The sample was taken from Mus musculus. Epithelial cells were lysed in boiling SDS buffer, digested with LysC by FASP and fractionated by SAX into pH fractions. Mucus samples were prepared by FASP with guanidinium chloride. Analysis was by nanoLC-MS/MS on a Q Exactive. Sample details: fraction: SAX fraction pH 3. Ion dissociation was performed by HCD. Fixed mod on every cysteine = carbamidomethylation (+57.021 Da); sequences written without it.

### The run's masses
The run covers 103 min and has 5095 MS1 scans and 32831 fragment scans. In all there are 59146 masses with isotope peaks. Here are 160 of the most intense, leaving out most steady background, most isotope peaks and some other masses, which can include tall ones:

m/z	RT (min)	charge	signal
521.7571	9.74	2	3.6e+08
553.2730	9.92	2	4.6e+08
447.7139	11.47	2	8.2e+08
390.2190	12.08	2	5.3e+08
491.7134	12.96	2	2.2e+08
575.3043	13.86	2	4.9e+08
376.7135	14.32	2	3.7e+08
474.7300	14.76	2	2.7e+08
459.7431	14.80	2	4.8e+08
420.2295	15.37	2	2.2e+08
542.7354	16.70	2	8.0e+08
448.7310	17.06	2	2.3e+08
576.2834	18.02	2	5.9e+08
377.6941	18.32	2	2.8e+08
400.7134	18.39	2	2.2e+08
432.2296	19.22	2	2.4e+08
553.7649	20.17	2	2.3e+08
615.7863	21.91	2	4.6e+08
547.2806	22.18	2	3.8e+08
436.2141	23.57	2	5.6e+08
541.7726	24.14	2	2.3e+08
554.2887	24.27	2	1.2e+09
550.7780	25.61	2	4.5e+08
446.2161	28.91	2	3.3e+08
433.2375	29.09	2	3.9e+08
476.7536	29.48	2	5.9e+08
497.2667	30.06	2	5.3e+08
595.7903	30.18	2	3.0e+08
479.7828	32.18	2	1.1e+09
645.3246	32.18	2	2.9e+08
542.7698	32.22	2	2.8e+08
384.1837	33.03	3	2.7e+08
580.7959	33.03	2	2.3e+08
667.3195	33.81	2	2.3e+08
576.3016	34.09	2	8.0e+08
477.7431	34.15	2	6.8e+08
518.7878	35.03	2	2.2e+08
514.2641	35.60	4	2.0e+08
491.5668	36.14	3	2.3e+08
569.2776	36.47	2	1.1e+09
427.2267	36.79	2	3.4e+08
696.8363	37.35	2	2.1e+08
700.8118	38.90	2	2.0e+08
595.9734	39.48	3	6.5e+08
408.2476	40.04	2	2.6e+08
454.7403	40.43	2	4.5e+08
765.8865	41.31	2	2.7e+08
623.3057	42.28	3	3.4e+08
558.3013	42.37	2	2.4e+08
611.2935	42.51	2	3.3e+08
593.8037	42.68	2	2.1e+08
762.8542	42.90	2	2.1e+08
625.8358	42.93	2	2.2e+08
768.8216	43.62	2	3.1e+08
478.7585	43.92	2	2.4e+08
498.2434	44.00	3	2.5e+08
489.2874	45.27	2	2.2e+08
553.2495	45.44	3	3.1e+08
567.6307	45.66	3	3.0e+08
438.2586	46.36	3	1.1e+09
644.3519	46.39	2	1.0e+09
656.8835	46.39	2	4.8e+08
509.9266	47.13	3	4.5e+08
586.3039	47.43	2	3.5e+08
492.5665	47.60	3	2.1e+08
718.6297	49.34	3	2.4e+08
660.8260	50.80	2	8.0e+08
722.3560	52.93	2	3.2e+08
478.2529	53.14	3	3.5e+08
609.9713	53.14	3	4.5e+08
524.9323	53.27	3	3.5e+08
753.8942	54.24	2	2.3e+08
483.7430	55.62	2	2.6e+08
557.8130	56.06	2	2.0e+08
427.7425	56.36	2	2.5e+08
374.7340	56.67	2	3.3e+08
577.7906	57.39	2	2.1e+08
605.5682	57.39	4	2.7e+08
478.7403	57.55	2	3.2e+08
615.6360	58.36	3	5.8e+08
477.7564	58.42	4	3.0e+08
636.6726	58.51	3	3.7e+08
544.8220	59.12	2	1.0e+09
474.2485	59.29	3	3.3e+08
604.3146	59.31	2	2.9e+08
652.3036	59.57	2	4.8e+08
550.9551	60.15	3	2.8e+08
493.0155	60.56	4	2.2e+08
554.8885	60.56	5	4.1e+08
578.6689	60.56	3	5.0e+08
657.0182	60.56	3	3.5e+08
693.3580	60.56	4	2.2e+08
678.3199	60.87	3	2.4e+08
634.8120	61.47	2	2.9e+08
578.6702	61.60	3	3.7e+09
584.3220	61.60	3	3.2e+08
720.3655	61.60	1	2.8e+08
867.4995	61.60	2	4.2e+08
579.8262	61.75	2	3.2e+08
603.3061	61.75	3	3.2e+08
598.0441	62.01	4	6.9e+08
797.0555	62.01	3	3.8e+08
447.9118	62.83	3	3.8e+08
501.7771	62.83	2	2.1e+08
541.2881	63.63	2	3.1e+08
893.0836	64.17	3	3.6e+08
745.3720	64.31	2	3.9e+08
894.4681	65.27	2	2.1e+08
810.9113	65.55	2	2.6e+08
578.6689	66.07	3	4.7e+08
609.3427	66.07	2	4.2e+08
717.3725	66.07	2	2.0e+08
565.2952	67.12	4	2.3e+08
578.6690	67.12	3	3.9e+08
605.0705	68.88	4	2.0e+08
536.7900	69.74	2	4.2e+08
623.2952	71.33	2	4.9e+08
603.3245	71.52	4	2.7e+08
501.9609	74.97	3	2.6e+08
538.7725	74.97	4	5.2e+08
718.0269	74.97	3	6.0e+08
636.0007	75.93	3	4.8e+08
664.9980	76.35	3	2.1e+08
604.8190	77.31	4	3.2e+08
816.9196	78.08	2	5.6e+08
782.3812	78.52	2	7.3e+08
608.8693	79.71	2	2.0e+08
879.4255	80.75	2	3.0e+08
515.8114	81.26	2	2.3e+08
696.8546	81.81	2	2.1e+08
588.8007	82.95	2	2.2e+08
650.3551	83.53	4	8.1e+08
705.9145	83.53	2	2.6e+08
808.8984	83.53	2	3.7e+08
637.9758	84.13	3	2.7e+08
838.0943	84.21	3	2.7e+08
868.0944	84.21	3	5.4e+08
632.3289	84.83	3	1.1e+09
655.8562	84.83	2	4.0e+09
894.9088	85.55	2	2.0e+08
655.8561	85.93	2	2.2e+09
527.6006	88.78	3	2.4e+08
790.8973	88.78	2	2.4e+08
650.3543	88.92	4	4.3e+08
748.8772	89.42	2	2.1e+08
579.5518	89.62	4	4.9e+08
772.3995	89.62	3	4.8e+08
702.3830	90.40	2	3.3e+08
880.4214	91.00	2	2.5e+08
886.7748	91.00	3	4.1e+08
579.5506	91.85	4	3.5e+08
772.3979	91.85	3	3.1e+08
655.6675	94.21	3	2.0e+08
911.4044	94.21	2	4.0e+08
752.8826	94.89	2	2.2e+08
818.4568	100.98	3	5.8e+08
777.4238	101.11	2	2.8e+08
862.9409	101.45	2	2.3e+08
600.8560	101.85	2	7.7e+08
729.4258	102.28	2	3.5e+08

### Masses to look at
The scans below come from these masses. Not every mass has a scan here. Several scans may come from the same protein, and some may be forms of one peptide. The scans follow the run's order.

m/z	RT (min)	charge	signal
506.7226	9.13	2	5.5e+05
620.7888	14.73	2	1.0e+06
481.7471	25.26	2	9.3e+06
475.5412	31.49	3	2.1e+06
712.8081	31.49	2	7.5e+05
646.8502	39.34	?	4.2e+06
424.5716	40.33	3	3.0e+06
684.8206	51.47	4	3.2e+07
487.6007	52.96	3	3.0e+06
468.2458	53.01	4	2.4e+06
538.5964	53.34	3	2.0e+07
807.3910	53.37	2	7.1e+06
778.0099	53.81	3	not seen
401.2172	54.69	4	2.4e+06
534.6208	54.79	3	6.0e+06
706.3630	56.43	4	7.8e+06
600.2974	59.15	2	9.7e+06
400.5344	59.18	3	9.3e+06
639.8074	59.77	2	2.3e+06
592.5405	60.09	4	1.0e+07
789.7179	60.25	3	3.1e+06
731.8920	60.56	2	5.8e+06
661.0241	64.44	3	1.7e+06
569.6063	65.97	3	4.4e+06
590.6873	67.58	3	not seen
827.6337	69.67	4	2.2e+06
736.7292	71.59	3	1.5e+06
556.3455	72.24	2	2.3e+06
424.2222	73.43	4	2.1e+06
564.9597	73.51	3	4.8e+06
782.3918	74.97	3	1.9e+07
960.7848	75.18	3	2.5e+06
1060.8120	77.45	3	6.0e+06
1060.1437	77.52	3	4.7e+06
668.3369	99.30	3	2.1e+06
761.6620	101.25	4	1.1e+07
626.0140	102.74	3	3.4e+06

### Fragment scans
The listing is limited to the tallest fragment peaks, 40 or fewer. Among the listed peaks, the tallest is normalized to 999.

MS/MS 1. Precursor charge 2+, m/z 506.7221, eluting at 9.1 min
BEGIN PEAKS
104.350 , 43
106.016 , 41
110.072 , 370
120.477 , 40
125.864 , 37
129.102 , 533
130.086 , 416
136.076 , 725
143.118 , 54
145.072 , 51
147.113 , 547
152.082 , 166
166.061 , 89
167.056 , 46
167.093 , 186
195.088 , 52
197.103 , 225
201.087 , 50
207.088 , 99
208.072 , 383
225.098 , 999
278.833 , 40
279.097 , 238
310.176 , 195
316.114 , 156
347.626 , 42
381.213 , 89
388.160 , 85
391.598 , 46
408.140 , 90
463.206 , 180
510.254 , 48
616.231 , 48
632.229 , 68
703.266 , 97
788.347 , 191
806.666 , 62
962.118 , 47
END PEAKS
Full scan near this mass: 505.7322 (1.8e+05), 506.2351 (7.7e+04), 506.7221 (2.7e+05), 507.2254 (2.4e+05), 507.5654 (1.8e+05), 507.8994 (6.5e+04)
Candidates, best first:
1. SHYDEAYK: 99%
Peak annotations:
147.113,y1 +K
310.176,y2 +Y
381.213,y3 +A
510.254,y4 +E
788.347,y6 +YD
463.206,y7^2+ +H
225.098,b2 +SH
388.160,b3 +Y
632.229,b5 +DE
703.266,b6 +A
129.102,y1-H2O
130.086,y1-NH3
207.088,b2-H2O
197.103,a2
201.087,internal EA
279.097,internal YD
316.114,internal DEA
408.140,internal YDE
110.072,immonium H
136.076,immonium Y

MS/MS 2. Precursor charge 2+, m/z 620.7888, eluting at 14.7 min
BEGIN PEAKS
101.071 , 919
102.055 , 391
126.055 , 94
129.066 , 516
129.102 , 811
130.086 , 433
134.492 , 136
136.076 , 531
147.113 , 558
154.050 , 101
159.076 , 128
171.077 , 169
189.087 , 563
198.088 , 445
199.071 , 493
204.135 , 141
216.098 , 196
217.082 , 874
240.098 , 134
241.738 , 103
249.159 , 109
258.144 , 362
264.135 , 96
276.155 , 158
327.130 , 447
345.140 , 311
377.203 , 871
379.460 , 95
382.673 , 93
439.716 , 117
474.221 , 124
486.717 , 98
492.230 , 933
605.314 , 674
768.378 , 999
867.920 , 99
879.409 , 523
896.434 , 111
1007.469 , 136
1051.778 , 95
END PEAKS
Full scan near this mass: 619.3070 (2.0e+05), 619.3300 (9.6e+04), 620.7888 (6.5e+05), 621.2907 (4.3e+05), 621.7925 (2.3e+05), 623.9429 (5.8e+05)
Candidates, best first:
1. GASEQYIDTEK: 99%
Peak annotations:
147.113,y1 +K
276.155,y2 +E
377.203,y3 +T
492.230,y4 +D
605.314,y5 +I
768.378,y6 +Y
896.434,y7 +Q
129.066,b2 +GA
216.098,b3 +S
345.140,b4 +E
129.102,y1-H2O
130.086,y1-NH3
258.144,y2-H2O
474.221,y4-H2O
879.409,y7-NH3
439.716,y7-H2O^2+
1007.469,y8-H2O
198.088,b3-H2O
327.130,b4-H2O
101.071,a2
159.076,internal AS
189.087,internal SE-CO
199.071,internal SE-H2O
217.082,internal SE
102.055,immonium E
136.076,immonium Y

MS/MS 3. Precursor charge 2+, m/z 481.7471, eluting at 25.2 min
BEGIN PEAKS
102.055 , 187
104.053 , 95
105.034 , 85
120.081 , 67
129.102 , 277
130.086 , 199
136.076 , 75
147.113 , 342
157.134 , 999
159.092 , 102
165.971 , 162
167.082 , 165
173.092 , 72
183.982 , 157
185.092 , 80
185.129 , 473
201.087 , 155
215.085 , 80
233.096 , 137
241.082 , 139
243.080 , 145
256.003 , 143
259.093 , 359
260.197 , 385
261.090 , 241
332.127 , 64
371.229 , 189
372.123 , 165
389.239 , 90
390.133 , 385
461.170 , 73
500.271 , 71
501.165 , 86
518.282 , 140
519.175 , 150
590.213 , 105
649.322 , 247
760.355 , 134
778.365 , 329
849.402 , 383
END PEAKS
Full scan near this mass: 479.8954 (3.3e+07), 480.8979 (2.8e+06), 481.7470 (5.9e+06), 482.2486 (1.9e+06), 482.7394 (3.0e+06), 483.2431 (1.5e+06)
Candidates, best first:
1. LAEMEEIK: 99%
Peak annotations:
147.113,y1 +K
260.197,y2 +I
389.239,y3 +E
518.282,y4 +E
649.322,y5 +M
778.365,y6 +E
849.402,y7 +A
185.129,b2 +LA
129.102,y1-H2O
130.086,y1-NH3
371.229,y3-H2O
500.271,y4-H2O
760.355,y6-H2O
157.134,a2
173.092,internal AE-CO
201.087,internal AE
233.096,internal EM-CO
241.082,internal EE-H2O
243.080,internal EM-H2O
259.093,internal EE
261.090,internal EM
332.127,internal AEM
372.123,internal EME-H2O
390.133,internal EME
461.170,internal AEME
519.175,internal EMEE
102.055,immonium E
104.053,immonium M

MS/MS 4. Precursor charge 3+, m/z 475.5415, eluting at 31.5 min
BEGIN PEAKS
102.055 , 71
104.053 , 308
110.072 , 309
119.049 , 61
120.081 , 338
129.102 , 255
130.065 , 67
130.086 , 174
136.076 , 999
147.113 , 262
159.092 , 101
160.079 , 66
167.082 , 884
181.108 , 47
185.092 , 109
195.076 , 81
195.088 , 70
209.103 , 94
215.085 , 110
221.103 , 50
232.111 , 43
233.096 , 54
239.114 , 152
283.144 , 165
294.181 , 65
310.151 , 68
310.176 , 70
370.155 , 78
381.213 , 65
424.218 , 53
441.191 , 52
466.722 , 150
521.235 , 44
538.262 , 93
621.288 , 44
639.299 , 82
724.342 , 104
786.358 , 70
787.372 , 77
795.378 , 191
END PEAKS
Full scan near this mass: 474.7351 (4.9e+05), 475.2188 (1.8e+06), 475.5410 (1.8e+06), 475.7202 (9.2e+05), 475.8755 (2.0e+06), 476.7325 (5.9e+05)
Candidates, best first:
1. EMMTHAWNNYK: 99%
Peak annotations:
147.113,y1 +K
310.176,y2 +Y
424.218,y3 +N
538.262,y4 +N
724.342,y5 +W
795.378,y6 +A
466.722,y7^2+ +H
129.102,y1-H2O
130.086,y1-NH3
521.235,y4-NH3
102.055,a1
233.096,a2
181.108,internal HA-CO
209.103,internal HA
221.103,internal TH-H2O
239.114,internal TH
310.151,internal THA
370.155,internal MTH
441.191,internal MTHA
104.053,immonium M
110.072,immonium H
136.076,immonium Y
159.092,immonium W

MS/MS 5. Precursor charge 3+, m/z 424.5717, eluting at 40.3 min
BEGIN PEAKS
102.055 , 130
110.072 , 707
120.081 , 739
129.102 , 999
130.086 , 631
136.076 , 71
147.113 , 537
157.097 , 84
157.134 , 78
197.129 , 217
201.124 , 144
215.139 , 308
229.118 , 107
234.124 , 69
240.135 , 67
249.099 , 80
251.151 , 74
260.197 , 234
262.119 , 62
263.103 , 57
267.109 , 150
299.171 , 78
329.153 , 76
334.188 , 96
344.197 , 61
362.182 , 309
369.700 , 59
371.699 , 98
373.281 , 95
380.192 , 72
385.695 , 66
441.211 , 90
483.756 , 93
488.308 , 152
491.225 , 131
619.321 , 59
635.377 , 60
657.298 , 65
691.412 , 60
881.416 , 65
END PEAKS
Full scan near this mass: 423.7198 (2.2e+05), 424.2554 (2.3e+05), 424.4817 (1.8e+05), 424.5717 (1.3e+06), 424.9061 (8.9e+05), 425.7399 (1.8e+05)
Candidates, best first:
1. ELHEKFDLLK: 95%
Peak annotations:
147.113,y1 +K
260.197,y2 +L
373.281,y3 +L
488.308,y4 +D
635.377,y5 +F
380.192,b3 +ELH
129.102,y1-H2O
130.086,y1-NH3
362.182,b3-H2O
491.225,b4-H2O
619.321,b5-H2O
881.416,b7-H2O
441.211,b7-H2O^2+
102.055,a1
215.139,a2
201.124,internal DL-CO
229.118,internal DL
249.099,internal HE-H2O
251.151,internal LH
263.103,internal FD
267.109,internal HE
110.072,immonium H
120.081,immonium F

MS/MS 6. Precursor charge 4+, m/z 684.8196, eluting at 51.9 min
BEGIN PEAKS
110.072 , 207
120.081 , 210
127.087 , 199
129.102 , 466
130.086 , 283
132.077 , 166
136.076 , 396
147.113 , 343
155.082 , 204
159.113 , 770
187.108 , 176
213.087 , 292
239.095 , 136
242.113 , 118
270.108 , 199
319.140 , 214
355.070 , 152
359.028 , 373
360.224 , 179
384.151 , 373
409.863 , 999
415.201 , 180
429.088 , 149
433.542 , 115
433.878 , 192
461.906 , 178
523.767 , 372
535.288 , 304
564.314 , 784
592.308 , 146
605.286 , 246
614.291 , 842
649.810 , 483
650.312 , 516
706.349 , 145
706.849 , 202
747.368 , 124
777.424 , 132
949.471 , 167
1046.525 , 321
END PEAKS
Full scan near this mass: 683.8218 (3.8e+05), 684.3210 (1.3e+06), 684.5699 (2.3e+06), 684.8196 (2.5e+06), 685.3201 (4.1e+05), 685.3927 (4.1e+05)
Candidates, best first: none found

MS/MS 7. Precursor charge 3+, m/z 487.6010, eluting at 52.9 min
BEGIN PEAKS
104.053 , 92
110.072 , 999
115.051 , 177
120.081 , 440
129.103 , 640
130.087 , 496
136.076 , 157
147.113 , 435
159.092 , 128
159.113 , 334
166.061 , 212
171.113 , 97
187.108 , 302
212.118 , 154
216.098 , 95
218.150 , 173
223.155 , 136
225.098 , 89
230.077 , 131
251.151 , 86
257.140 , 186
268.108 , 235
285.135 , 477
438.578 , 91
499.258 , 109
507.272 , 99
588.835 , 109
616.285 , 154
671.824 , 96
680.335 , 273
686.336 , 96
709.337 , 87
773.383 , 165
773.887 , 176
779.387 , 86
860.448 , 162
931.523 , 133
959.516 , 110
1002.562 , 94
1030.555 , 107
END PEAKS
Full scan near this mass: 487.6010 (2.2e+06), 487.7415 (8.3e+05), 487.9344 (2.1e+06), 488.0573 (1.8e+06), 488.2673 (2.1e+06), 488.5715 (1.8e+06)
Candidates, best first:
1. FHSQLMRLMVAK: 90%
Peak annotations:
147.113,y1 +K
218.150,y2 +A
159.113,y3^2+ +V
588.835,y10^2+
438.578,y11^3+ +H
285.135,b2 +FH
507.272,b8^2+
129.103,y1-H2O
130.087,y1-NH3
257.140,a2
171.113,internal VA
216.098,internal SQ
225.098,internal HS
104.053,immonium M
110.072,immonium H
120.081,immonium F

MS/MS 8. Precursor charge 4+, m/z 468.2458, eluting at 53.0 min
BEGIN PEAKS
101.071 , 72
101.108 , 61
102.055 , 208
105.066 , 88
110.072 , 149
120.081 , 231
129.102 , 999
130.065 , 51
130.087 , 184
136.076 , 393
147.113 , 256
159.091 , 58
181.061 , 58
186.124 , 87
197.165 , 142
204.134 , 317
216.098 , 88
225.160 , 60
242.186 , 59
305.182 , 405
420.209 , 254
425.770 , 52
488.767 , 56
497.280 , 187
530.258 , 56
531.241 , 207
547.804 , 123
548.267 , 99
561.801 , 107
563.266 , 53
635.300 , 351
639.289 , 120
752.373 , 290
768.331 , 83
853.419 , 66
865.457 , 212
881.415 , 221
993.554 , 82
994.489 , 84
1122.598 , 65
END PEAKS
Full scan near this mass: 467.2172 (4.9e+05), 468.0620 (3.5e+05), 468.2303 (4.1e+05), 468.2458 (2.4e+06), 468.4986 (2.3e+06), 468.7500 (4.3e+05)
Candidates, best first:
1. KLIGRYFDEISQDTGK: 90%
Peak annotations:
147.113,y1 +K
204.134,y2 +G
305.182,y3 +T
420.209,y4 +D
548.267,y5 +Q
635.300,y6 +S
242.186,b2 +KL
993.554,b8
497.280,b8^2+
1122.598,b9 +E
561.801,b9^2+
129.102,y1-H2O
130.087,y1-NH3
186.124,y2-H2O
530.258,y5-H2O
531.241,y5-NH3
225.160,b2-NH3
488.767,b8-NH3^2+
101.108,a1
216.098,internal SQ
101.071,immonium Q
102.055,immonium E
120.081,immonium F
136.076,immonium Y

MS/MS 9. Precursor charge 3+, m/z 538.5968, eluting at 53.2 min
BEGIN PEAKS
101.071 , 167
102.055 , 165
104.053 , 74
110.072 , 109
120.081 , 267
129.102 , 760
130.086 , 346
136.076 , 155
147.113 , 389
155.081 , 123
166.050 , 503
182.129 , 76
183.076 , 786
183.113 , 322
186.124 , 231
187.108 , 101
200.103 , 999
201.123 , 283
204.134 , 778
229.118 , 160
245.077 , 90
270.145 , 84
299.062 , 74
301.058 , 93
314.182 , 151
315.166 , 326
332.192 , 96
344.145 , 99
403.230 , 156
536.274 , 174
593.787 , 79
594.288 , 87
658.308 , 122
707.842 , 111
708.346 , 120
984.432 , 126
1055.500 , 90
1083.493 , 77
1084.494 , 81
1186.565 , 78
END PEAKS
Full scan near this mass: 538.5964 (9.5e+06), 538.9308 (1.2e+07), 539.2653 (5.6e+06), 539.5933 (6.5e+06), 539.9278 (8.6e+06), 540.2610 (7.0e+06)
Candidates, best first:
1. AQVEDAFRYMAQGK: 99%
Peak annotations:
147.113,y1 +K
204.134,y2 +G
332.192,y3 +Q
403.230,y4 +A
536.274,y9^2+
1186.565,y10 +D
593.787,y10^2+
658.308,y11^2+ +E
707.842,y12^2+ +V
200.103,b2 +AQ
129.102,y1-H2O
130.086,y1-NH3
186.124,y2-H2O
187.108,y2-NH3
314.182,y3-H2O
315.166,y3-NH3
183.076,b2-NH3
201.123,internal VE-CO
229.118,internal VE
245.077,internal ED
344.145,internal VED
101.071,immonium Q
102.055,immonium E
104.053,immonium M
120.081,immonium F
136.076,immonium Y
594.288,y10^2+ isotope
708.346,y12^2+ isotope

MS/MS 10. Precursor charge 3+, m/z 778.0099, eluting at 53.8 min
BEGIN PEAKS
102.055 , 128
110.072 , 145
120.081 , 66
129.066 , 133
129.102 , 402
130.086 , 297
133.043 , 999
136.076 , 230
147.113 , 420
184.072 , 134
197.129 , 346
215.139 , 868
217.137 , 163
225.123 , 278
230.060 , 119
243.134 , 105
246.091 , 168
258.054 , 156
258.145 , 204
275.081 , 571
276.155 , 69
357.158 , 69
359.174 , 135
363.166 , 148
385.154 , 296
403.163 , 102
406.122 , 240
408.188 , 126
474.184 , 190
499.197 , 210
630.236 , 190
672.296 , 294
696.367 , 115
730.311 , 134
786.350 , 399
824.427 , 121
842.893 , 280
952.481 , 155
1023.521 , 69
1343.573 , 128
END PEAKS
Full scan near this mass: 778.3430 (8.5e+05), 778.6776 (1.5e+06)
Candidates, best first:
1. ELCNMILDCCAQQRTYEK: 99%
Peak annotations:
147.113,y1 +K
276.155,y2 +E
696.367,y5 +RTY
824.427,y6 +Q
952.481,y7 +Q
1023.521,y8 +A
1343.573,y10 +CC
672.296,y10^2+
786.350,y12^2+ +LD
842.893,y13^2+ +I
243.134,b2 +EL
403.163,b3 +C
129.102,y1-H2O
130.086,y1-NH3
258.145,y2-H2O
225.123,b2-H2O
385.154,b3-H2O
499.197,b4-H2O
630.236,b5-H2O
102.055,a1
215.139,a2
246.091,internal NM
275.081,internal CN
359.174,internal NMI
406.122,internal CNM
133.043,immonium C(cam)
136.076,immonium Y

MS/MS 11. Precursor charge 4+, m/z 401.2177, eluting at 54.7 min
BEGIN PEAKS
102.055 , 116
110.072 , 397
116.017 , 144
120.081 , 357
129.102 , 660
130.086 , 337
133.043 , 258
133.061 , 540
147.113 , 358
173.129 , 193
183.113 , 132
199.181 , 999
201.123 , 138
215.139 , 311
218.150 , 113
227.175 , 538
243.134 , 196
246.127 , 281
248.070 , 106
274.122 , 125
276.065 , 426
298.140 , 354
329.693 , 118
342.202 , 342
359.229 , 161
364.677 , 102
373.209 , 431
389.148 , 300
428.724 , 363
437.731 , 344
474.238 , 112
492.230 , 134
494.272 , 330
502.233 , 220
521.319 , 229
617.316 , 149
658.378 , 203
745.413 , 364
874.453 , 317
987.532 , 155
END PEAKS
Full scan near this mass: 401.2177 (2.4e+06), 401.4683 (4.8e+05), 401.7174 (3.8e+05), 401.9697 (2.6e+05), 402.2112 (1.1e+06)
Candidates, best first:
1. LLDCLLESHRFAK: 99%
Peak annotations:
147.113,y1 +K
218.150,y2 +A
183.113,y3^2+ +F
521.319,y4 +R
658.378,y5 +H
329.693,y5^2+
745.413,y6 +S
373.209,y6^2+
874.453,y7 +E
437.731,y7^2+
987.532,y8 +L
494.272,y8^2+
227.175,b2 +LL
342.202,b3 +D
502.233,b4 +C
129.102,y1-H2O
130.086,y1-NH3
201.123,y2-NH3
428.724,y7-H2O^2+
199.181,a2
474.238,a4
215.139,internal LE-CO
243.134,internal LE
246.127,internal CL-CO
248.070,internal DC-CO
274.122,internal CL
276.065,internal DC
389.148,internal LDC
102.055,immonium E
110.072,immonium H
120.081,immonium F
133.043,immonium C(cam)

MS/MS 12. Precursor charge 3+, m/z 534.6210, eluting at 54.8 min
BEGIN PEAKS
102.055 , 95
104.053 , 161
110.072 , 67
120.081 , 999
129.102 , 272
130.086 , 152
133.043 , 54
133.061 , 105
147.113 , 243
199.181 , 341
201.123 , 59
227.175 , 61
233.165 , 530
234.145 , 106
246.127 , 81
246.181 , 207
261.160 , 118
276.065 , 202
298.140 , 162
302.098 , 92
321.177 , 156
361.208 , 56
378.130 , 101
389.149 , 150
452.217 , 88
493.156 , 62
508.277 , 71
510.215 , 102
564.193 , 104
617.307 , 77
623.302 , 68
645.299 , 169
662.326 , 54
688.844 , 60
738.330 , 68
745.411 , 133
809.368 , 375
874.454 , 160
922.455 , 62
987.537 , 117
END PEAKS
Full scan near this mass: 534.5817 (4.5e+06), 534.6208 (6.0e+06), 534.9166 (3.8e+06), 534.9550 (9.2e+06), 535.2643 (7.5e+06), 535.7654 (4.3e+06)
The same neutral mass as scan 11, in a different charge state and at about the same time. The peaks in common include scan 11's b2, y1, y6, y7 and y8.
Candidates, best first:
1. LLDCLLESHRFAK: 99%
Peak annotations:
147.113,y1 +K
745.411,y6
874.454,y7 +E
987.537,y8 +L
227.175,b2 +LL
129.102,y1-H2O
130.086,y1-NH3
201.123,y2-NH3
321.177,y5-NH3^2+
199.181,a2
276.065,internal DC
389.149,internal LDC
102.055,immonium E
110.072,immonium H
120.081,immonium F
133.043,immonium C(cam)

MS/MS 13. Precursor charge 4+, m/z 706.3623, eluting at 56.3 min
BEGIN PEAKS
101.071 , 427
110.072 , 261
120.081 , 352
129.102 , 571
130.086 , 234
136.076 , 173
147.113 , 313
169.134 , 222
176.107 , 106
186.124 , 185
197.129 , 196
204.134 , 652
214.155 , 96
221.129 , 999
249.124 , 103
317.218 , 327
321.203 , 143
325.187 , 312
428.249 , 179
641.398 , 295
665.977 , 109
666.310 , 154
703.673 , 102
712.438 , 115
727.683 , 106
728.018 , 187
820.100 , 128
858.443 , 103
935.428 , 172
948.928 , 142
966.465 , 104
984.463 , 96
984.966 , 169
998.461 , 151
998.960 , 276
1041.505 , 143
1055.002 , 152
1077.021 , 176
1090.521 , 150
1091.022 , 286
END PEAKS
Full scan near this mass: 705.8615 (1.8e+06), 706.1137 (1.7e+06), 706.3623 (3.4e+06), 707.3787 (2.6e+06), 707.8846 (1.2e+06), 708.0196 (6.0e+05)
Candidates, best first:
1. TFDHYCEYRRTPNGVVLAPVQLGK selected as M+2: 90%
Peak annotations:
147.113,y1 +K
204.134,y2 +G
317.218,y3 +L
641.398,y6 +PVQ
321.203,y6^2+
712.438,y7 +A
249.124,b2 +TF
948.928,b15^2+
998.461,b16^2+ +V
665.977,b16^3+
1055.002,b17^2+ +L
703.673,b17^3+
1090.521,b18^2+ +A
129.102,y1-H2O
130.086,y1-NH3
186.124,y2-H2O
428.249,y4-NH3
221.129,a2
169.134,internal PV-CO
197.129,internal PV
325.187,internal PVQ
101.071,immonium Q
110.072,immonium H
120.081,immonium F
136.076,immonium Y
666.310,b16^3+ isotope
998.960,b16^2+ isotope
1091.022,b18^2+ isotope

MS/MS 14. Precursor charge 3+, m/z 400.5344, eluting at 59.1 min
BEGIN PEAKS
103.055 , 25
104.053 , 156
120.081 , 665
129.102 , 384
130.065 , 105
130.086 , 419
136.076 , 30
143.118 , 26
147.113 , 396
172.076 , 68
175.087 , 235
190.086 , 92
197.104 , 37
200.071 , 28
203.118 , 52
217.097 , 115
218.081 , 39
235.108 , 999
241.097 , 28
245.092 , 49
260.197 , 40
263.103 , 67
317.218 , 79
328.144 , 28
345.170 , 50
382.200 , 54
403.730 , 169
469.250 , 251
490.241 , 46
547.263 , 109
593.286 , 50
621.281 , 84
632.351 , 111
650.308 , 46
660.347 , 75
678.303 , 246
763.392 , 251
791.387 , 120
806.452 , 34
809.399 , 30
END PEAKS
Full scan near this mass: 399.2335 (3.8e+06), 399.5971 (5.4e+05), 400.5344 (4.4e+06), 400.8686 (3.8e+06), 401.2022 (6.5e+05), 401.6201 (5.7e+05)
Candidates, best first:
1. DFMGRFEGLK: 99%
Peak annotations:
147.113,y1 +K
260.197,y2 +L
317.218,y3 +G
806.452,y7
403.730,y7^2+
469.250,y8^2+ +M
263.103,b2 +DF
129.102,y1-H2O
130.086,y1-NH3
245.092,b2-H2O
235.108,a2
345.170,internal MGR
490.241,internal GRFE
104.053,immonium M
120.081,immonium F

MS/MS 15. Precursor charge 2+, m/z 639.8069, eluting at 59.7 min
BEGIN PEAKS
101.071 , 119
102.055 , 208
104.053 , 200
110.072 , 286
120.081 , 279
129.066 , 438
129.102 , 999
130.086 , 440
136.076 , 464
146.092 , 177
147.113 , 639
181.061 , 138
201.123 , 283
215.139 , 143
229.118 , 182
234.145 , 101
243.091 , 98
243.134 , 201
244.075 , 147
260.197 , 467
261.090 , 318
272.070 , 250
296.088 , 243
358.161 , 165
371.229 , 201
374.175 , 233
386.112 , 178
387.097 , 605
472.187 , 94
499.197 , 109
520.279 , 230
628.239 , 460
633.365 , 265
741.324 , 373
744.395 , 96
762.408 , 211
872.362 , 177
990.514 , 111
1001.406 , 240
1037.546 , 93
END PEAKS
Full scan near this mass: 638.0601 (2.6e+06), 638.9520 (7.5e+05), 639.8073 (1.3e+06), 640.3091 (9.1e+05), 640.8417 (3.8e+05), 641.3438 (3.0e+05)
Candidates, best first:
1. QCDLEIMEIK: 99%
Peak annotations:
147.113,y1 +K
260.197,y2 +I
520.279,y4 +ME
633.365,y5 +I
762.408,y6 +E
990.514,y8 +DL
129.102,y1-H2O
130.086,y1-NH3
371.229,y3-H2O
744.395,y6-H2O
272.070,b2-NH3
386.112,b3-H2O
387.097,b3-NH3
499.197,b4-H2O
628.239,b5-H2O
741.324,b6-H2O
872.362,b7-H2O
1001.406,b8-H2O
101.071,a1
201.123,internal DL-CO
215.139,internal LE-CO
229.118,internal DL
243.134,internal LE
261.090,internal ME
358.161,internal DLE
374.175,internal EIM
102.055,immonium E
104.053,immonium M

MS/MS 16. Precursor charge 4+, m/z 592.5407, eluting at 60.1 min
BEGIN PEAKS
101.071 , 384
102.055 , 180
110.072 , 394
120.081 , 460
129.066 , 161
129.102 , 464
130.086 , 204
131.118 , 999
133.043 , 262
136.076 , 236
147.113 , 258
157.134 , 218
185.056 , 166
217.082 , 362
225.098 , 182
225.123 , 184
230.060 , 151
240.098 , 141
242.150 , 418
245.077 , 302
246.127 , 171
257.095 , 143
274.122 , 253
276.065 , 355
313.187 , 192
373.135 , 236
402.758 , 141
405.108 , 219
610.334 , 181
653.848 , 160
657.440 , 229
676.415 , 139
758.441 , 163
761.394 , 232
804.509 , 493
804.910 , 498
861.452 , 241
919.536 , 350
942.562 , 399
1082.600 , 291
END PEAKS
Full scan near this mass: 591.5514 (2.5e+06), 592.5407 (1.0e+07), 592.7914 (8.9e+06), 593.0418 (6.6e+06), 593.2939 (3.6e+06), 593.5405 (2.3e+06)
Candidates, best first:
1. LCDEQLSSQSHYDFGLRALK: 99%
Peak annotations:
147.113,y1 +K
657.440,y6
804.509,y7 +F
402.758,y7^2+
919.536,y8 +D
1082.600,y9 +Y
610.334,y10^2+ +H
653.848,y11^2+ +S
761.394,y13^2+ +SQ
804.910,y14^2+ +S
861.452,y15^2+ +L
274.122,b2 +LC
129.102,y1-H2O
130.086,y1-NH3
246.127,a2
217.082,internal DE-CO
225.098,internal SH
242.150,internal QL
245.077,internal DE
276.065,internal CD
373.135,internal DEQ
405.108,internal CDE
101.071,immonium Q
102.055,immonium E
110.072,immonium H
120.081,immonium F
133.043,immonium C(cam)
136.076,immonium Y

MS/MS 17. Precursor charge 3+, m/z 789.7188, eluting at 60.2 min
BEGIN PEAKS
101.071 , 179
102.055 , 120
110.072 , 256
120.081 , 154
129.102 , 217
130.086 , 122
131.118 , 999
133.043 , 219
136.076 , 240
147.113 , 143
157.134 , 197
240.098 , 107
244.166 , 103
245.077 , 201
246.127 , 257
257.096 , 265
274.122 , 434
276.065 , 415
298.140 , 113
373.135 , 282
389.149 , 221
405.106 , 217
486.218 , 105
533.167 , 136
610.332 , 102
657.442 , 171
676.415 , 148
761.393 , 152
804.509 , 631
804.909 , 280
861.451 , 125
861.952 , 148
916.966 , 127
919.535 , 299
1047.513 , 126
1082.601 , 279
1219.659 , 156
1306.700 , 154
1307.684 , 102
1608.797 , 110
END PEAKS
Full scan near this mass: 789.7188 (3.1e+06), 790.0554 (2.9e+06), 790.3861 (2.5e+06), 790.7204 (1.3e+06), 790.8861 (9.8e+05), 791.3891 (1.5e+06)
The same neutral mass as scan 16, at another charge and at about the same time. The peaks in common include that scan's y6, y7, y8, y9, y10^2+, y13^2+, y14^2+ and y15^2+.
Candidates, best first:
1. LCDEQLSSQSHYDFGLRALK: 99%
Peak annotations:
147.113,y1 +K
657.442,y6
804.509,y7 +F
919.535,y8 +D
1082.601,y9 +Y
1219.659,y10 +H
610.332,y10^2+
1306.700,y11 +S
761.393,y13^2+ +SQ
804.909,y14^2+ +S
861.451,y15^2+ +L
1047.513,y18^2+ +DEQ
274.122,b2 +LC
389.149,b3 +D
129.102,y1-H2O
130.086,y1-NH3
916.966,y16-NH3^2+
246.127,a2
245.077,internal DE
276.065,internal CD
373.135,internal DEQ
405.106,internal CDE
486.218,internal DEQL
533.167,internal CDEQ
101.071,immonium Q
102.055,immonium E
110.072,immonium H
120.081,immonium F
133.043,immonium C(cam)
136.076,immonium Y
861.952,y15^2+ isotope

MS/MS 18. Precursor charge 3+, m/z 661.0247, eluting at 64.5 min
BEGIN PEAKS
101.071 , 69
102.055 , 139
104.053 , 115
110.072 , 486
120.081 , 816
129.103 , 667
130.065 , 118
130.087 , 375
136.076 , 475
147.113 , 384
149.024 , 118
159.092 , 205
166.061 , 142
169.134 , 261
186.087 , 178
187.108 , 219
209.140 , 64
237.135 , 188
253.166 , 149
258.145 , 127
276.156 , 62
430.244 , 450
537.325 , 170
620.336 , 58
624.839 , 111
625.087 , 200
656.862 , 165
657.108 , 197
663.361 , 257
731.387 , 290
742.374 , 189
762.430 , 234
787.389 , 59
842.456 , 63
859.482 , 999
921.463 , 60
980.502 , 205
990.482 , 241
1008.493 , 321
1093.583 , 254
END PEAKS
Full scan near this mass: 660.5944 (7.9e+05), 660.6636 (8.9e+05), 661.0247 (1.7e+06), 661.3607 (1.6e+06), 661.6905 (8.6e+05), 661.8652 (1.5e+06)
Candidates, best first:
1. ANMLRTFSSIPVSRICK selected as M+1: 90%
Peak annotations:
147.113,y1 +K
663.361,y5
762.430,y6 +V
859.482,y7 +P
430.244,y7^2+
186.087,b2 +AN
921.463,b8
1008.493,b9 +S
129.103,y1-H2O
130.087,y1-NH3
842.456,y7-NH3
990.482,b9-H2O
980.502,a9
187.108,internal VS
104.053,immonium M
120.081,immonium F

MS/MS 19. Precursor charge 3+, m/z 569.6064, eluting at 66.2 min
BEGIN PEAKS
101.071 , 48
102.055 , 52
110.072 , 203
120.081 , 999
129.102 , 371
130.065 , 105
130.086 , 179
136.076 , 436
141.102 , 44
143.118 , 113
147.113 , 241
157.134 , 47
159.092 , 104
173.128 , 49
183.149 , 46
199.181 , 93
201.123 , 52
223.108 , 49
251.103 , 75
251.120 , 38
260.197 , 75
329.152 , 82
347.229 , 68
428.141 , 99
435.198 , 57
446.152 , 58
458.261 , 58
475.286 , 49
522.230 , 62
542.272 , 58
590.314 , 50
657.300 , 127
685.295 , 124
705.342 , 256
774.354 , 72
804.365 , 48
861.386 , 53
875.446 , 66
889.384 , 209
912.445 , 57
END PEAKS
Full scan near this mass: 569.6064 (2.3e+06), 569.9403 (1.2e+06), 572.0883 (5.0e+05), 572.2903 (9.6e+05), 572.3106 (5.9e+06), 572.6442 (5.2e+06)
Candidates, best first:
1. DYRSYFGLDDQSIK: 99%
Peak annotations:
147.113,y1 +K
260.197,y2 +I
347.229,y3 +S
475.286,y4 +Q
590.314,y5 +D
705.342,y6 +D
875.446,y8 +GL
435.198,b3 +DYR
522.230,b4 +S
685.295,b5 +Y
889.384,b7 +FG
129.102,y1-H2O
130.086,y1-NH3
458.261,y4-NH3
251.103,a2
657.300,a5
861.386,a7
173.128,internal SI-CO
201.123,internal SI
446.152,internal DDQS
101.071,immonium Q
120.081,immonium F
136.076,immonium Y

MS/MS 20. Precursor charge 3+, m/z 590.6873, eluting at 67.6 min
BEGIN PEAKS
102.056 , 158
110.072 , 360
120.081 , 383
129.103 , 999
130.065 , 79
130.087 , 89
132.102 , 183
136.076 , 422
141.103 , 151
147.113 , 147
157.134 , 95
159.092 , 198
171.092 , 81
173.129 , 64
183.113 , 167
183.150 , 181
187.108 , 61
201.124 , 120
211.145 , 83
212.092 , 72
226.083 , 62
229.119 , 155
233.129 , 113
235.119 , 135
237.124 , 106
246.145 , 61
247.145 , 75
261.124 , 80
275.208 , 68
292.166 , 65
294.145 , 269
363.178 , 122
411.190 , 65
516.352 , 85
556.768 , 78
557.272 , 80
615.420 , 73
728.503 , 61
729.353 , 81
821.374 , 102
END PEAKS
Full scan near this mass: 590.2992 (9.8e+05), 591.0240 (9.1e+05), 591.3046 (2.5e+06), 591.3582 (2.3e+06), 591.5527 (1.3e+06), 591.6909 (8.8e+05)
Candidates, best first:
1. VEERNTISLLVAGLKK: 90%
Peak annotations:
147.113,y1 +K
275.208,y2 +K
516.352,y5 +AGL
615.420,y6 +V
728.503,y7 +L
229.119,b2 +VE
729.353,b6
129.103,y1-H2O
130.087,y1-NH3
201.124,a2
102.056,immonium E

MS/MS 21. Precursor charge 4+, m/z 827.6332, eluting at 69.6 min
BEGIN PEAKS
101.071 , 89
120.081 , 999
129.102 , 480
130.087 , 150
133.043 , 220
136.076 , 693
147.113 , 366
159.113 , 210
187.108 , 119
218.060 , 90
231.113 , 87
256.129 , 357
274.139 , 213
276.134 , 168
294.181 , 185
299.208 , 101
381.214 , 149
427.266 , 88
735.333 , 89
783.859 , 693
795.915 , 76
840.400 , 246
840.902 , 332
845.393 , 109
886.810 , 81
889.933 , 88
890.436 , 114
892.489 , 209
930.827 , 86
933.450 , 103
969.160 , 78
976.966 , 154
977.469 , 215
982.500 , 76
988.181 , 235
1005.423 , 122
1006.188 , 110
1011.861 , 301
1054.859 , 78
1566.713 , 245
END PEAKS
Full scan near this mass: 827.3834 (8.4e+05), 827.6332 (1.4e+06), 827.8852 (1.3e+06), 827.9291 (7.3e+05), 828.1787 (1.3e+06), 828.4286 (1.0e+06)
Candidates, best first:
1. KAVQNSCGCYSVSSVLPGCAERWNSGASFK selected as M+1: 90%
Peak annotations:
147.113,y1 +K
294.181,y2 +F
381.214,y3 +S
735.333,y13^2+
1566.713,y14 +P
783.859,y14^2+
840.400,y15^2+ +L
889.933,y16^2+ +V
933.450,y17^2+ +S
976.966,y18^2+ +S
299.208,b3 +KAV
427.266,b4 +Q
845.393,b8
1005.423,b9 +C
129.102,y1-H2O
130.087,y1-NH3
159.113,internal SV-CO
187.108,internal SV
218.060,internal CG
256.129,internal SVS-H2O
274.139,internal SVS
101.071,immonium Q
120.081,immonium F
133.043,immonium C(cam)
136.076,immonium Y
840.902,y15^2+ isotope
890.436,y16^2+ isotope
977.469,y18^2+ isotope

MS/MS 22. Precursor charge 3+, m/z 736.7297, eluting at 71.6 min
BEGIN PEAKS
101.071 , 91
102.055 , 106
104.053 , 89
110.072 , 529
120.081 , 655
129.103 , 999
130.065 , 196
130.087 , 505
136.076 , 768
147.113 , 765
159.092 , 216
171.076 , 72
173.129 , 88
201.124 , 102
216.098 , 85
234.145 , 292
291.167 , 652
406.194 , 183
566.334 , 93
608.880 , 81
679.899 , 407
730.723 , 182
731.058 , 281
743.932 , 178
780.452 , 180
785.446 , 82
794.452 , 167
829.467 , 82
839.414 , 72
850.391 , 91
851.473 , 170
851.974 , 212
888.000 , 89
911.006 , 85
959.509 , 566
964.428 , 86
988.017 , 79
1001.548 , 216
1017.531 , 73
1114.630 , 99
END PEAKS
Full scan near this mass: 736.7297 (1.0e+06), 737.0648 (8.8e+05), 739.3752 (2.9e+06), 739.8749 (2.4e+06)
Candidates, best first:
1. SLARRVYATILNAGTNTDGSK: 99%
Peak annotations:
147.113,y1 +K
234.145,y2 +S
291.167,y3 +G
406.194,y4 +D
850.391,y9
964.428,y10 +N
201.124,b2 +SL
566.334,b10^2+
679.899,b12^2+ +LN
743.932,b14^2+ +AG
794.452,b15^2+ +T
851.473,b16^2+ +N
959.509,b18^2+ +TD
988.017,b19^2+ +G
129.103,y1-H2O
130.087,y1-NH3
829.467,b7-NH3
1001.548,b9-NH3
1114.630,b10-NH3
785.446,b15-H2O^2+
173.129,a2
730.723,precursor-H2O^3+
731.058,precursor-NH3^3+
216.098,internal TN
136.076,immonium Y
851.974,b16^2+ isotope

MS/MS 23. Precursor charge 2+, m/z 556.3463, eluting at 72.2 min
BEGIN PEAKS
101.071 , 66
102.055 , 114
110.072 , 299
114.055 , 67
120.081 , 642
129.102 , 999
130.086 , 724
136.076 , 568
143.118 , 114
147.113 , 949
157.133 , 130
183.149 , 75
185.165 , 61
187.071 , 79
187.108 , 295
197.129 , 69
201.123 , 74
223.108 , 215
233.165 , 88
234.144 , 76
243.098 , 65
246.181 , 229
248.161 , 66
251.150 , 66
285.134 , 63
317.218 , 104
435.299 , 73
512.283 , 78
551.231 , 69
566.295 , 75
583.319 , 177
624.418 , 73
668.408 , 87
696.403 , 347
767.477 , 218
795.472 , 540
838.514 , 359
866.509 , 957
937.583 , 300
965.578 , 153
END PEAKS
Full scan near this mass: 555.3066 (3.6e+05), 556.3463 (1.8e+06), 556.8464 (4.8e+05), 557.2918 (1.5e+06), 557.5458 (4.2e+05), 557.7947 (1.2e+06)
Candidates, best first:
1. (ac)-AELRALVAVK: 99%
Peak annotations:
147.113,y1 +K
246.181,y2 +V
317.218,y3 +A
435.299,y8^2+
114.055,b1 +(ac)-A
243.098,b2 +E
512.283,b4 +LR
583.319,b5 +A
696.403,b6 +L
795.472,b7 +V
866.509,b8 +A
965.578,b9 +V
129.102,y1-H2O
130.086,y1-NH3
566.295,b5-NH3
668.408,a6
767.477,a7
838.514,a8
937.583,a9
102.055,immonium E

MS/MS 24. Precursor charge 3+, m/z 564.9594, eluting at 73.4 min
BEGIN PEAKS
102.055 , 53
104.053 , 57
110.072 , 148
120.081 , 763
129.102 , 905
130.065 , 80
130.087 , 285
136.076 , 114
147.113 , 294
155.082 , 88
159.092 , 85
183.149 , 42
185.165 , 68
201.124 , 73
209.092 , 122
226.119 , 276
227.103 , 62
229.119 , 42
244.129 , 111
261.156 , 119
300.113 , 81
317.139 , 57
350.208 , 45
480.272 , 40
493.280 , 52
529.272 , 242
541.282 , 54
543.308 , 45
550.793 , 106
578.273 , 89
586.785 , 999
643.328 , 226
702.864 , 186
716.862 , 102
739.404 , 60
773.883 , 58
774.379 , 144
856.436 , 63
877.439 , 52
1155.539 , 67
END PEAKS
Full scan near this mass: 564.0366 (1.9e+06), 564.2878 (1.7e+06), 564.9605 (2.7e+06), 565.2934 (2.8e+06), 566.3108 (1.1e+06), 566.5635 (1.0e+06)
Candidates, best first:
1. CRLIRGWDDLFNK: 99%
Peak annotations:
147.113,y1 +K
261.156,y2 +N
317.139,b2 +CR
543.308,b4 +LI
350.208,b5^2+ +R
529.272,b8^2+ +GWD
586.785,b9^2+ +D
643.328,b10^2+ +L
716.862,b11^2+ +F
773.883,b12^2+ +N
129.102,y1-H2O
130.087,y1-NH3
244.129,y2-NH3
300.113,b2-NH3
739.404,b6-NH3
1155.539,b9-NH3
578.273,b9-NH3^2+
201.124,internal DL-CO
229.119,internal DL
120.081,immonium F
159.092,immonium W

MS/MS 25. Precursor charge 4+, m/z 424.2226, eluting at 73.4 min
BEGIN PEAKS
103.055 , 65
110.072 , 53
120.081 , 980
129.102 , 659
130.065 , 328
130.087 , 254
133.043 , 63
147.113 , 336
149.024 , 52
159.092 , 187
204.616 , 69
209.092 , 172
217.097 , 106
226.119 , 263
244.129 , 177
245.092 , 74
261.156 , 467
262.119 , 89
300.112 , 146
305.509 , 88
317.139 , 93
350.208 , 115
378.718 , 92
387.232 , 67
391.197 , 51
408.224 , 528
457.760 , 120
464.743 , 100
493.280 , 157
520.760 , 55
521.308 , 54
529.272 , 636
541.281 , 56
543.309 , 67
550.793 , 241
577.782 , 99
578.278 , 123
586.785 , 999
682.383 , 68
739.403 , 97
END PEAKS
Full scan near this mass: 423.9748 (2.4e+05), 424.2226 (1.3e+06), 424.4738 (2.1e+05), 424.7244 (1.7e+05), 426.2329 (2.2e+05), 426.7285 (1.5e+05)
Candidates, best first:
1. CRLIRGWDDLFNK selected as M+1: 99%
Peak annotations:
147.113,y1 +K
261.156,y2 +N
408.224,y3 +F
204.616,y3^2+
521.308,y4 +L
317.139,b2 +CR
543.309,b4 +LI
350.208,b5^2+ +R
378.718,b6^2+ +G
529.272,b8^2+ +WD
586.785,b9^2+ +D
129.102,y1-H2O
130.087,y1-NH3
244.129,y2-NH3
391.197,y3-NH3
300.112,b2-NH3
682.383,b5-NH3
739.403,b6-NH3
520.760,b8-NH3^2+
577.782,b9-H2O^2+
578.278,b9-NH3^2+
133.043,a1
262.119,internal FN
120.081,immonium F
159.092,immonium W

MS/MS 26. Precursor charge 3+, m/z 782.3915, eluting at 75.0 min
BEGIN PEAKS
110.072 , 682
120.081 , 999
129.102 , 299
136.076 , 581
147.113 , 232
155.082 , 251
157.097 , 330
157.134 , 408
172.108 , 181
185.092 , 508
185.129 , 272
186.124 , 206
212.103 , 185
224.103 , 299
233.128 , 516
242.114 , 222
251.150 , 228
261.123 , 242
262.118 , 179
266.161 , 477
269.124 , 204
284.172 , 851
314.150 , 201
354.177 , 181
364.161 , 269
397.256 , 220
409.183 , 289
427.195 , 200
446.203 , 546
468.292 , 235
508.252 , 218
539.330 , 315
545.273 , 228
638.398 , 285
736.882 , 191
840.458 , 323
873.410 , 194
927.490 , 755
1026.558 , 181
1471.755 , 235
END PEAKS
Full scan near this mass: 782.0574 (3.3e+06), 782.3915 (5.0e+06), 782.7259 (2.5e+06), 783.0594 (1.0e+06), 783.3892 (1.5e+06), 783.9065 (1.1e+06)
Candidates, best first: none found

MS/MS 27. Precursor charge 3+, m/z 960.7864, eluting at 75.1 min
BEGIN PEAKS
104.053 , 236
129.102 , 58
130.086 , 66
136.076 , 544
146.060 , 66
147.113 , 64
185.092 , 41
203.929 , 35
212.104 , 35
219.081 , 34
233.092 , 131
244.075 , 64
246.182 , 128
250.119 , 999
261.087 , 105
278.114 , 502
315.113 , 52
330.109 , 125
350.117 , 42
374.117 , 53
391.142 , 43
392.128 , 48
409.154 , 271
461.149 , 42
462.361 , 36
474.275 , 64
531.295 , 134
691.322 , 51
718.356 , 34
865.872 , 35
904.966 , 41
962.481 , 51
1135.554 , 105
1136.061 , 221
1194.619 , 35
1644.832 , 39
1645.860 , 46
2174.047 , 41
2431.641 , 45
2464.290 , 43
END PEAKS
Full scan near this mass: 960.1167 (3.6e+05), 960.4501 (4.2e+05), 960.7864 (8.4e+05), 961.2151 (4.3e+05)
Candidates, best first:
1. NYMSNPSYNYEIVN(deam)RASLACGPMVK selected as M+1: 50%
2. NYMSNPSYNYEIVNRASLACGPMVK selected as M+2: 35%
Peak annotations for the leading candidate:
147.113,y1 +K
246.182,y2 +V
474.275,y4 +PM
531.295,y5 +G
691.322,y6 +C
962.481,y9 +SLA
1135.554,y20^2+
278.114,b2 +NY
409.154,b3 +M
129.102,y1-H2O
130.086,y1-NH3
261.087,b2-NH3
391.142,b3-H2O
392.128,b3-NH3
250.119,a2
185.092,internal PS
212.104,internal NP
219.081,internal MS
315.113,internal CGP
104.053,immonium M
136.076,immonium Y
1136.061,y20^2+ isotope

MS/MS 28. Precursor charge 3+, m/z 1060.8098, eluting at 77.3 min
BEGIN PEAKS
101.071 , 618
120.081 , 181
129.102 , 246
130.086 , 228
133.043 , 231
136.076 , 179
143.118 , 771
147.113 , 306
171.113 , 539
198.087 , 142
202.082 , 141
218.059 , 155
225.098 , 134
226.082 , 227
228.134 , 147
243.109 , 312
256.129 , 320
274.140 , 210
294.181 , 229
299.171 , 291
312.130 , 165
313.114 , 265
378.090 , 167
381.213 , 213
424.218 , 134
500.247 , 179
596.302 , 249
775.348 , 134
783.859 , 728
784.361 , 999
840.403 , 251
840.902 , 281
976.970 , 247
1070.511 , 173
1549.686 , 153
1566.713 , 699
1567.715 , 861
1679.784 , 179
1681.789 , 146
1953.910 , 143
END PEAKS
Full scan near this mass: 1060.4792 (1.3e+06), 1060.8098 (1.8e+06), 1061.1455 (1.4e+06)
Candidates, best first:
1. AVQNSCGCYSVSSVLPGCAERWNSGASFK selected as M+2: 90%
Peak annotations:
147.113,y1 +K
294.181,y2 +F
381.213,y3 +S
596.302,y6 +SGA
1566.713,y14
783.859,y14^2+
1679.784,y15 +L
840.403,y15^2+
976.970,y18^2+ +SSV
171.113,b2 +AV
299.171,b3 +Q
500.247,b5 +NS
129.102,y1-H2O
130.086,y1-NH3
1549.686,y14-NH3
775.348,y14-NH3^2+
143.118,a2
202.082,internal NS
218.059,internal CG
228.134,internal VQ
243.109,internal QN
256.129,internal SVS-H2O
274.140,internal SVS
378.090,internal CGC
101.071,immonium Q
120.081,immonium F
133.043,immonium C(cam)
136.076,immonium Y
784.361,y14^2+ isotope
840.902,y15^2+ isotope
1567.715,y14 isotope

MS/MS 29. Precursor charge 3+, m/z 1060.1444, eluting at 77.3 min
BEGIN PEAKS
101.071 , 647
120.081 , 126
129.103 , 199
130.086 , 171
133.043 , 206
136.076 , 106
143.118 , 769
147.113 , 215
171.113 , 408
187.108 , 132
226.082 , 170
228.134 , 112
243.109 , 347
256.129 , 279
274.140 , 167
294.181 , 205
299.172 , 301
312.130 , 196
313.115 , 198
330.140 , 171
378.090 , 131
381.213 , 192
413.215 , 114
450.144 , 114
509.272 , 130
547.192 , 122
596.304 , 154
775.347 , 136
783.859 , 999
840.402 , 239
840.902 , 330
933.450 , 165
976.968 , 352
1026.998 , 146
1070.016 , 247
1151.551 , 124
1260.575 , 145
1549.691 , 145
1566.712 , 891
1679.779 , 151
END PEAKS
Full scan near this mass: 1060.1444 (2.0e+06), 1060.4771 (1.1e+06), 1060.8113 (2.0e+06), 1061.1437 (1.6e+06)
Candidates, best first:
1. AVQNSCGCYSVSSVLPGCAERWNSGASFK: 99%
Peak annotations:
147.113,y1 +K
294.181,y2 +F
381.213,y3 +S
509.272,y5 +GA
596.304,y6 +S
1566.712,y14
783.859,y14^2+
840.402,y15^2+ +L
933.450,y17^2+ +SV
976.968,y18^2+ +S
1070.016,y20^2+ +SV
1151.551,y21^2+ +Y
171.113,b2 +AV
299.172,b3 +Q
413.215,b4 +N
129.103,y1-H2O
130.086,y1-NH3
1549.691,y14-NH3
775.347,y14-NH3^2+
143.118,a2
187.108,internal SV
228.134,internal VQ
243.109,internal QN
256.129,internal SVS-H2O
274.140,internal SVS
312.130,internal QNS-H2O
330.140,internal QNS
378.090,internal CGC
101.071,immonium Q
120.081,immonium F
133.043,immonium C(cam)
136.076,immonium Y
840.902,y15^2+ isotope

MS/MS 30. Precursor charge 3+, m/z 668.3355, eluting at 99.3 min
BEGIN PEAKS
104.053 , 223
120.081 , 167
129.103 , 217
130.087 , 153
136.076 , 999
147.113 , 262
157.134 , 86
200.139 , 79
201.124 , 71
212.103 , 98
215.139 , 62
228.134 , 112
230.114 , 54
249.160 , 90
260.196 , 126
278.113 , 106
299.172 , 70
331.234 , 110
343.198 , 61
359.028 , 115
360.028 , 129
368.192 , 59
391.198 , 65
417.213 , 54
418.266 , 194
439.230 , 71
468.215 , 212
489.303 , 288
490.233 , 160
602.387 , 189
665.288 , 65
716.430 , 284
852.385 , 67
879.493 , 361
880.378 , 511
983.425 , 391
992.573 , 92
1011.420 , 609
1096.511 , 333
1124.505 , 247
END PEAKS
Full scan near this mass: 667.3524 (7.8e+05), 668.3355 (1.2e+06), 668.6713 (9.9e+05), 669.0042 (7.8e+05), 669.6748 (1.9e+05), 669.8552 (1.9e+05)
Candidates, best first:
1. YTERDASGMLYNLASAIK: 99%
Peak annotations:
147.113,y1 +K
260.196,y2 +I
331.234,y3 +A
418.266,y4 +S
489.303,y5 +A
602.387,y6 +L
716.430,y7 +N
879.493,y8 +Y
992.573,y9 +L
665.288,b5
880.378,b8 +ASG
1011.420,b9 +M
1124.505,b10 +L
129.103,y1-H2O
130.087,y1-NH3
201.124,y4-NH3^2+
852.385,a8
983.425,a9
1096.511,a10
200.139,internal NL-CO
212.103,internal ASA-H2O
228.134,internal NL
230.114,internal ASA
278.113,internal YN
299.172,internal NLA
343.198,internal LASA
391.198,internal LYN
104.053,immonium M
136.076,immonium Y

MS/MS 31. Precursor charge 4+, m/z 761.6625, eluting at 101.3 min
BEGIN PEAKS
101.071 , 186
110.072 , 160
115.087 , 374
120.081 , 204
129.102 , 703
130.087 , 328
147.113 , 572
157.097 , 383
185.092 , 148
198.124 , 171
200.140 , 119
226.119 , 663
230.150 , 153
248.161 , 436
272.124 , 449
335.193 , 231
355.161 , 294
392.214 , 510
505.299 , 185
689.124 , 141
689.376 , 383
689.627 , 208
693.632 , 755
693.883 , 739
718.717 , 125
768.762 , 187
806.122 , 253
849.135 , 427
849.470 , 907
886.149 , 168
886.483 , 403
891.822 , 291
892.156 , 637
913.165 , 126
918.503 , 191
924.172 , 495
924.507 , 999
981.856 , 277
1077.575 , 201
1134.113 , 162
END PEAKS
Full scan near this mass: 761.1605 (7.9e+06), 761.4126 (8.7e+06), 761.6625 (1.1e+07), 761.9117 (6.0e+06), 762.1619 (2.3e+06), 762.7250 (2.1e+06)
Candidates, best first:
1. VGDPQELNGITRSLCAFRQAPLLIGSTK selected as M+2: 85%
Peak annotations:
147.113,y1 +K
248.161,y2 +T
335.193,y3 +S
392.214,y4 +G
505.299,y5 +I
806.122,y22^3+
849.135,y23^3+ +E
891.822,y24^3+ +Q
924.172,y25^3+ +P
157.097,b2 +VG
272.124,b3 +D
130.087,y1-NH3
230.150,y2-H2O
129.102,a2
355.161,internal PQE
101.071,immonium Q
120.081,immonium F
849.470,y23^3+ isotope
892.156,y24^3+ isotope
924.507,y25^3+ isotope

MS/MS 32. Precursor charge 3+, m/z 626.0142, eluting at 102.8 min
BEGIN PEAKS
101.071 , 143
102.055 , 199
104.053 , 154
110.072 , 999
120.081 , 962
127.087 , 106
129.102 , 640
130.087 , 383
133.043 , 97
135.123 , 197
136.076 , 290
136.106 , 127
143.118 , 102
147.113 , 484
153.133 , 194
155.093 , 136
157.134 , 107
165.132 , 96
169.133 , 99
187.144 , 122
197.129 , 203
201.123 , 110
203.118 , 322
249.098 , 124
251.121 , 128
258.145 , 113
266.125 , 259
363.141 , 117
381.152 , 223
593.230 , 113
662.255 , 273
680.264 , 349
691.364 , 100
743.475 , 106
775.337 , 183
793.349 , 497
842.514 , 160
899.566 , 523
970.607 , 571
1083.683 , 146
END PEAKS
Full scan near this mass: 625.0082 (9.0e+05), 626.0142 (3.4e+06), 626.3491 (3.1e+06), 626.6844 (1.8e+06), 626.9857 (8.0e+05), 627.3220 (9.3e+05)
Candidates, best first:
1. HQDPDSLIAGVIRVVEK: 99%
Peak annotations:
147.113,y1 +K
743.475,y6
899.566,y8 +GV
970.607,y9 +A
1083.683,y10 +I
266.125,b2 +HQ
381.152,b3 +D
593.230,b5 +PD
680.264,b6 +S
793.349,b7 +L
129.102,y1-H2O
130.087,y1-NH3
258.145,y2-H2O
249.098,b2-NH3
363.141,b3-H2O
662.255,b6-H2O
775.337,b7-H2O
201.123,internal SL
101.071,immonium Q
102.055,immonium E
110.072,immonium H

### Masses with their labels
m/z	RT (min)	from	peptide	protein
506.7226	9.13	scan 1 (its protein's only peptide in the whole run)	SHYDEAYK	Appbp2 (rests on one peptide)
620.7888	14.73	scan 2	GASEQYIDTEK	Itsn2
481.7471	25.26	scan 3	LAEMEEIK	Eea1
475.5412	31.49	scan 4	EMMTHAWNNYK	Man1a1
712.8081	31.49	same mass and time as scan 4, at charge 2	EMMTHAWNNYK	Man1a1
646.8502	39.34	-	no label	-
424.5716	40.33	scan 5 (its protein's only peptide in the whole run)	ELHEKFDLLK	Septin11 (rests on one peptide)
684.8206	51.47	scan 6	no label	-
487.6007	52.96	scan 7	FHSQLMRLMVAK	Srp9
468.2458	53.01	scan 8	KLIGRYFDEISQDTGK	Etf1
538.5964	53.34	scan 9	AQVEDAFRYMAQGK	Fasn
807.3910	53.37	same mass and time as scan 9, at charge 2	AQVEDAFRYMAQGK	Fasn
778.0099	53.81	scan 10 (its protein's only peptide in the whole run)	ELCNMILDCCAQQRTYEK	Cwc22 (rests on one peptide)
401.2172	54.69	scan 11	LLDCLLESHRFAK	Arfgef1
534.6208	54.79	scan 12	LLDCLLESHRFAK	Arfgef1
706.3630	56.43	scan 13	TFDHYCEYRRTPNGVVLAPVQLGK selected as M+2	Dync1h1
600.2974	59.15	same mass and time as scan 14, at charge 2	DFMGRFEGLK	Gstm2
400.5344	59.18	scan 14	DFMGRFEGLK	Gstm2
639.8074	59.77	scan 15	QCDLEIMEIK	Itsn2
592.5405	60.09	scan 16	LCDEQLSSQSHYDFGLRALK	Dync1h1
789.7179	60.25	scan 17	LCDEQLSSQSHYDFGLRALK	Dync1h1
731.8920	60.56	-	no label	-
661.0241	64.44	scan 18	ANMLRTFSSIPVSRICK selected as M+1	Dync1h1
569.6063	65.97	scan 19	DYRSYFGLDDQSIK	Ifi47
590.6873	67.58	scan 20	VEERNTISLLVAGLKK	Dync1h1
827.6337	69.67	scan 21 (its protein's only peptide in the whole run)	KAVQNSCGCYSVSSVLPGCAERWNSGASFK selected as M+1	Igh-VJ558 (rests on one peptide)
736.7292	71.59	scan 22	SLARRVYATILNAGTNTDGSK	Fasn
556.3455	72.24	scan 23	(ac)-AELRALVAVK	Etfb
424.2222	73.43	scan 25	CRLIRGWDDLFNK selected as M+1	Dync1h1
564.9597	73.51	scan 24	CRLIRGWDDLFNK	Dync1h1
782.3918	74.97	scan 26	no label	-
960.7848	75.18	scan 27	NYMSNPSYNYEIVN(deam)RASLACGPMVK selected as M+1 (uncertain)	Dync1h1
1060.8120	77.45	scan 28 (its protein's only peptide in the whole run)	AVQNSCGCYSVSSVLPGCAERWNSGASFK selected as M+2	Igh-VJ558 (rests on one peptide)
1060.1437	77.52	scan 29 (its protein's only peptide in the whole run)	AVQNSCGCYSVSSVLPGCAERWNSGASFK	Igh-VJ558 (rests on one peptide)
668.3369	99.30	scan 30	YTERDASGMLYNLASAIK	Dclk1
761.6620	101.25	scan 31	VGDPQELNGITRSLCAFRQAPLLIGSTK selected as M+2	Fasn
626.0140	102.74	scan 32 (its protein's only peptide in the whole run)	HQDPDSLIAGVIRVVEK	Tbc1d17 (rests on one peptide)

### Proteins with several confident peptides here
- Scans 2 and 15: 2 peptides of Intersectin-2 (Itsn2, Q9Z0R6). These scans cover residues 530-539 and 1503-1513 of its 1659 residues.
- Scans 9, 22 and 31: 3 peptides of Fatty acid synthase (Fasn, P19096). These scans cover residues 237-257, 299-326 and 1827-1840 of its 2504 residues.
- Scans 13, 16, 17, 18, 20, 24, 25 and 27: 6 peptides of Cytoplasmic dynein 1 heavy chain 1 (Dync1h1, Q9JHU4). These scans cover residues 793-808, 1482-1494, 2073-2092, 2632-2655, 3368-3392 and 4153-4169 of its 4644 residues.
- Scans 21, 28 and 29: 2 peptides of Igh protein (Igh-VJ558, Q99KA4). These scans cover residues 308-337 of its 487 residues.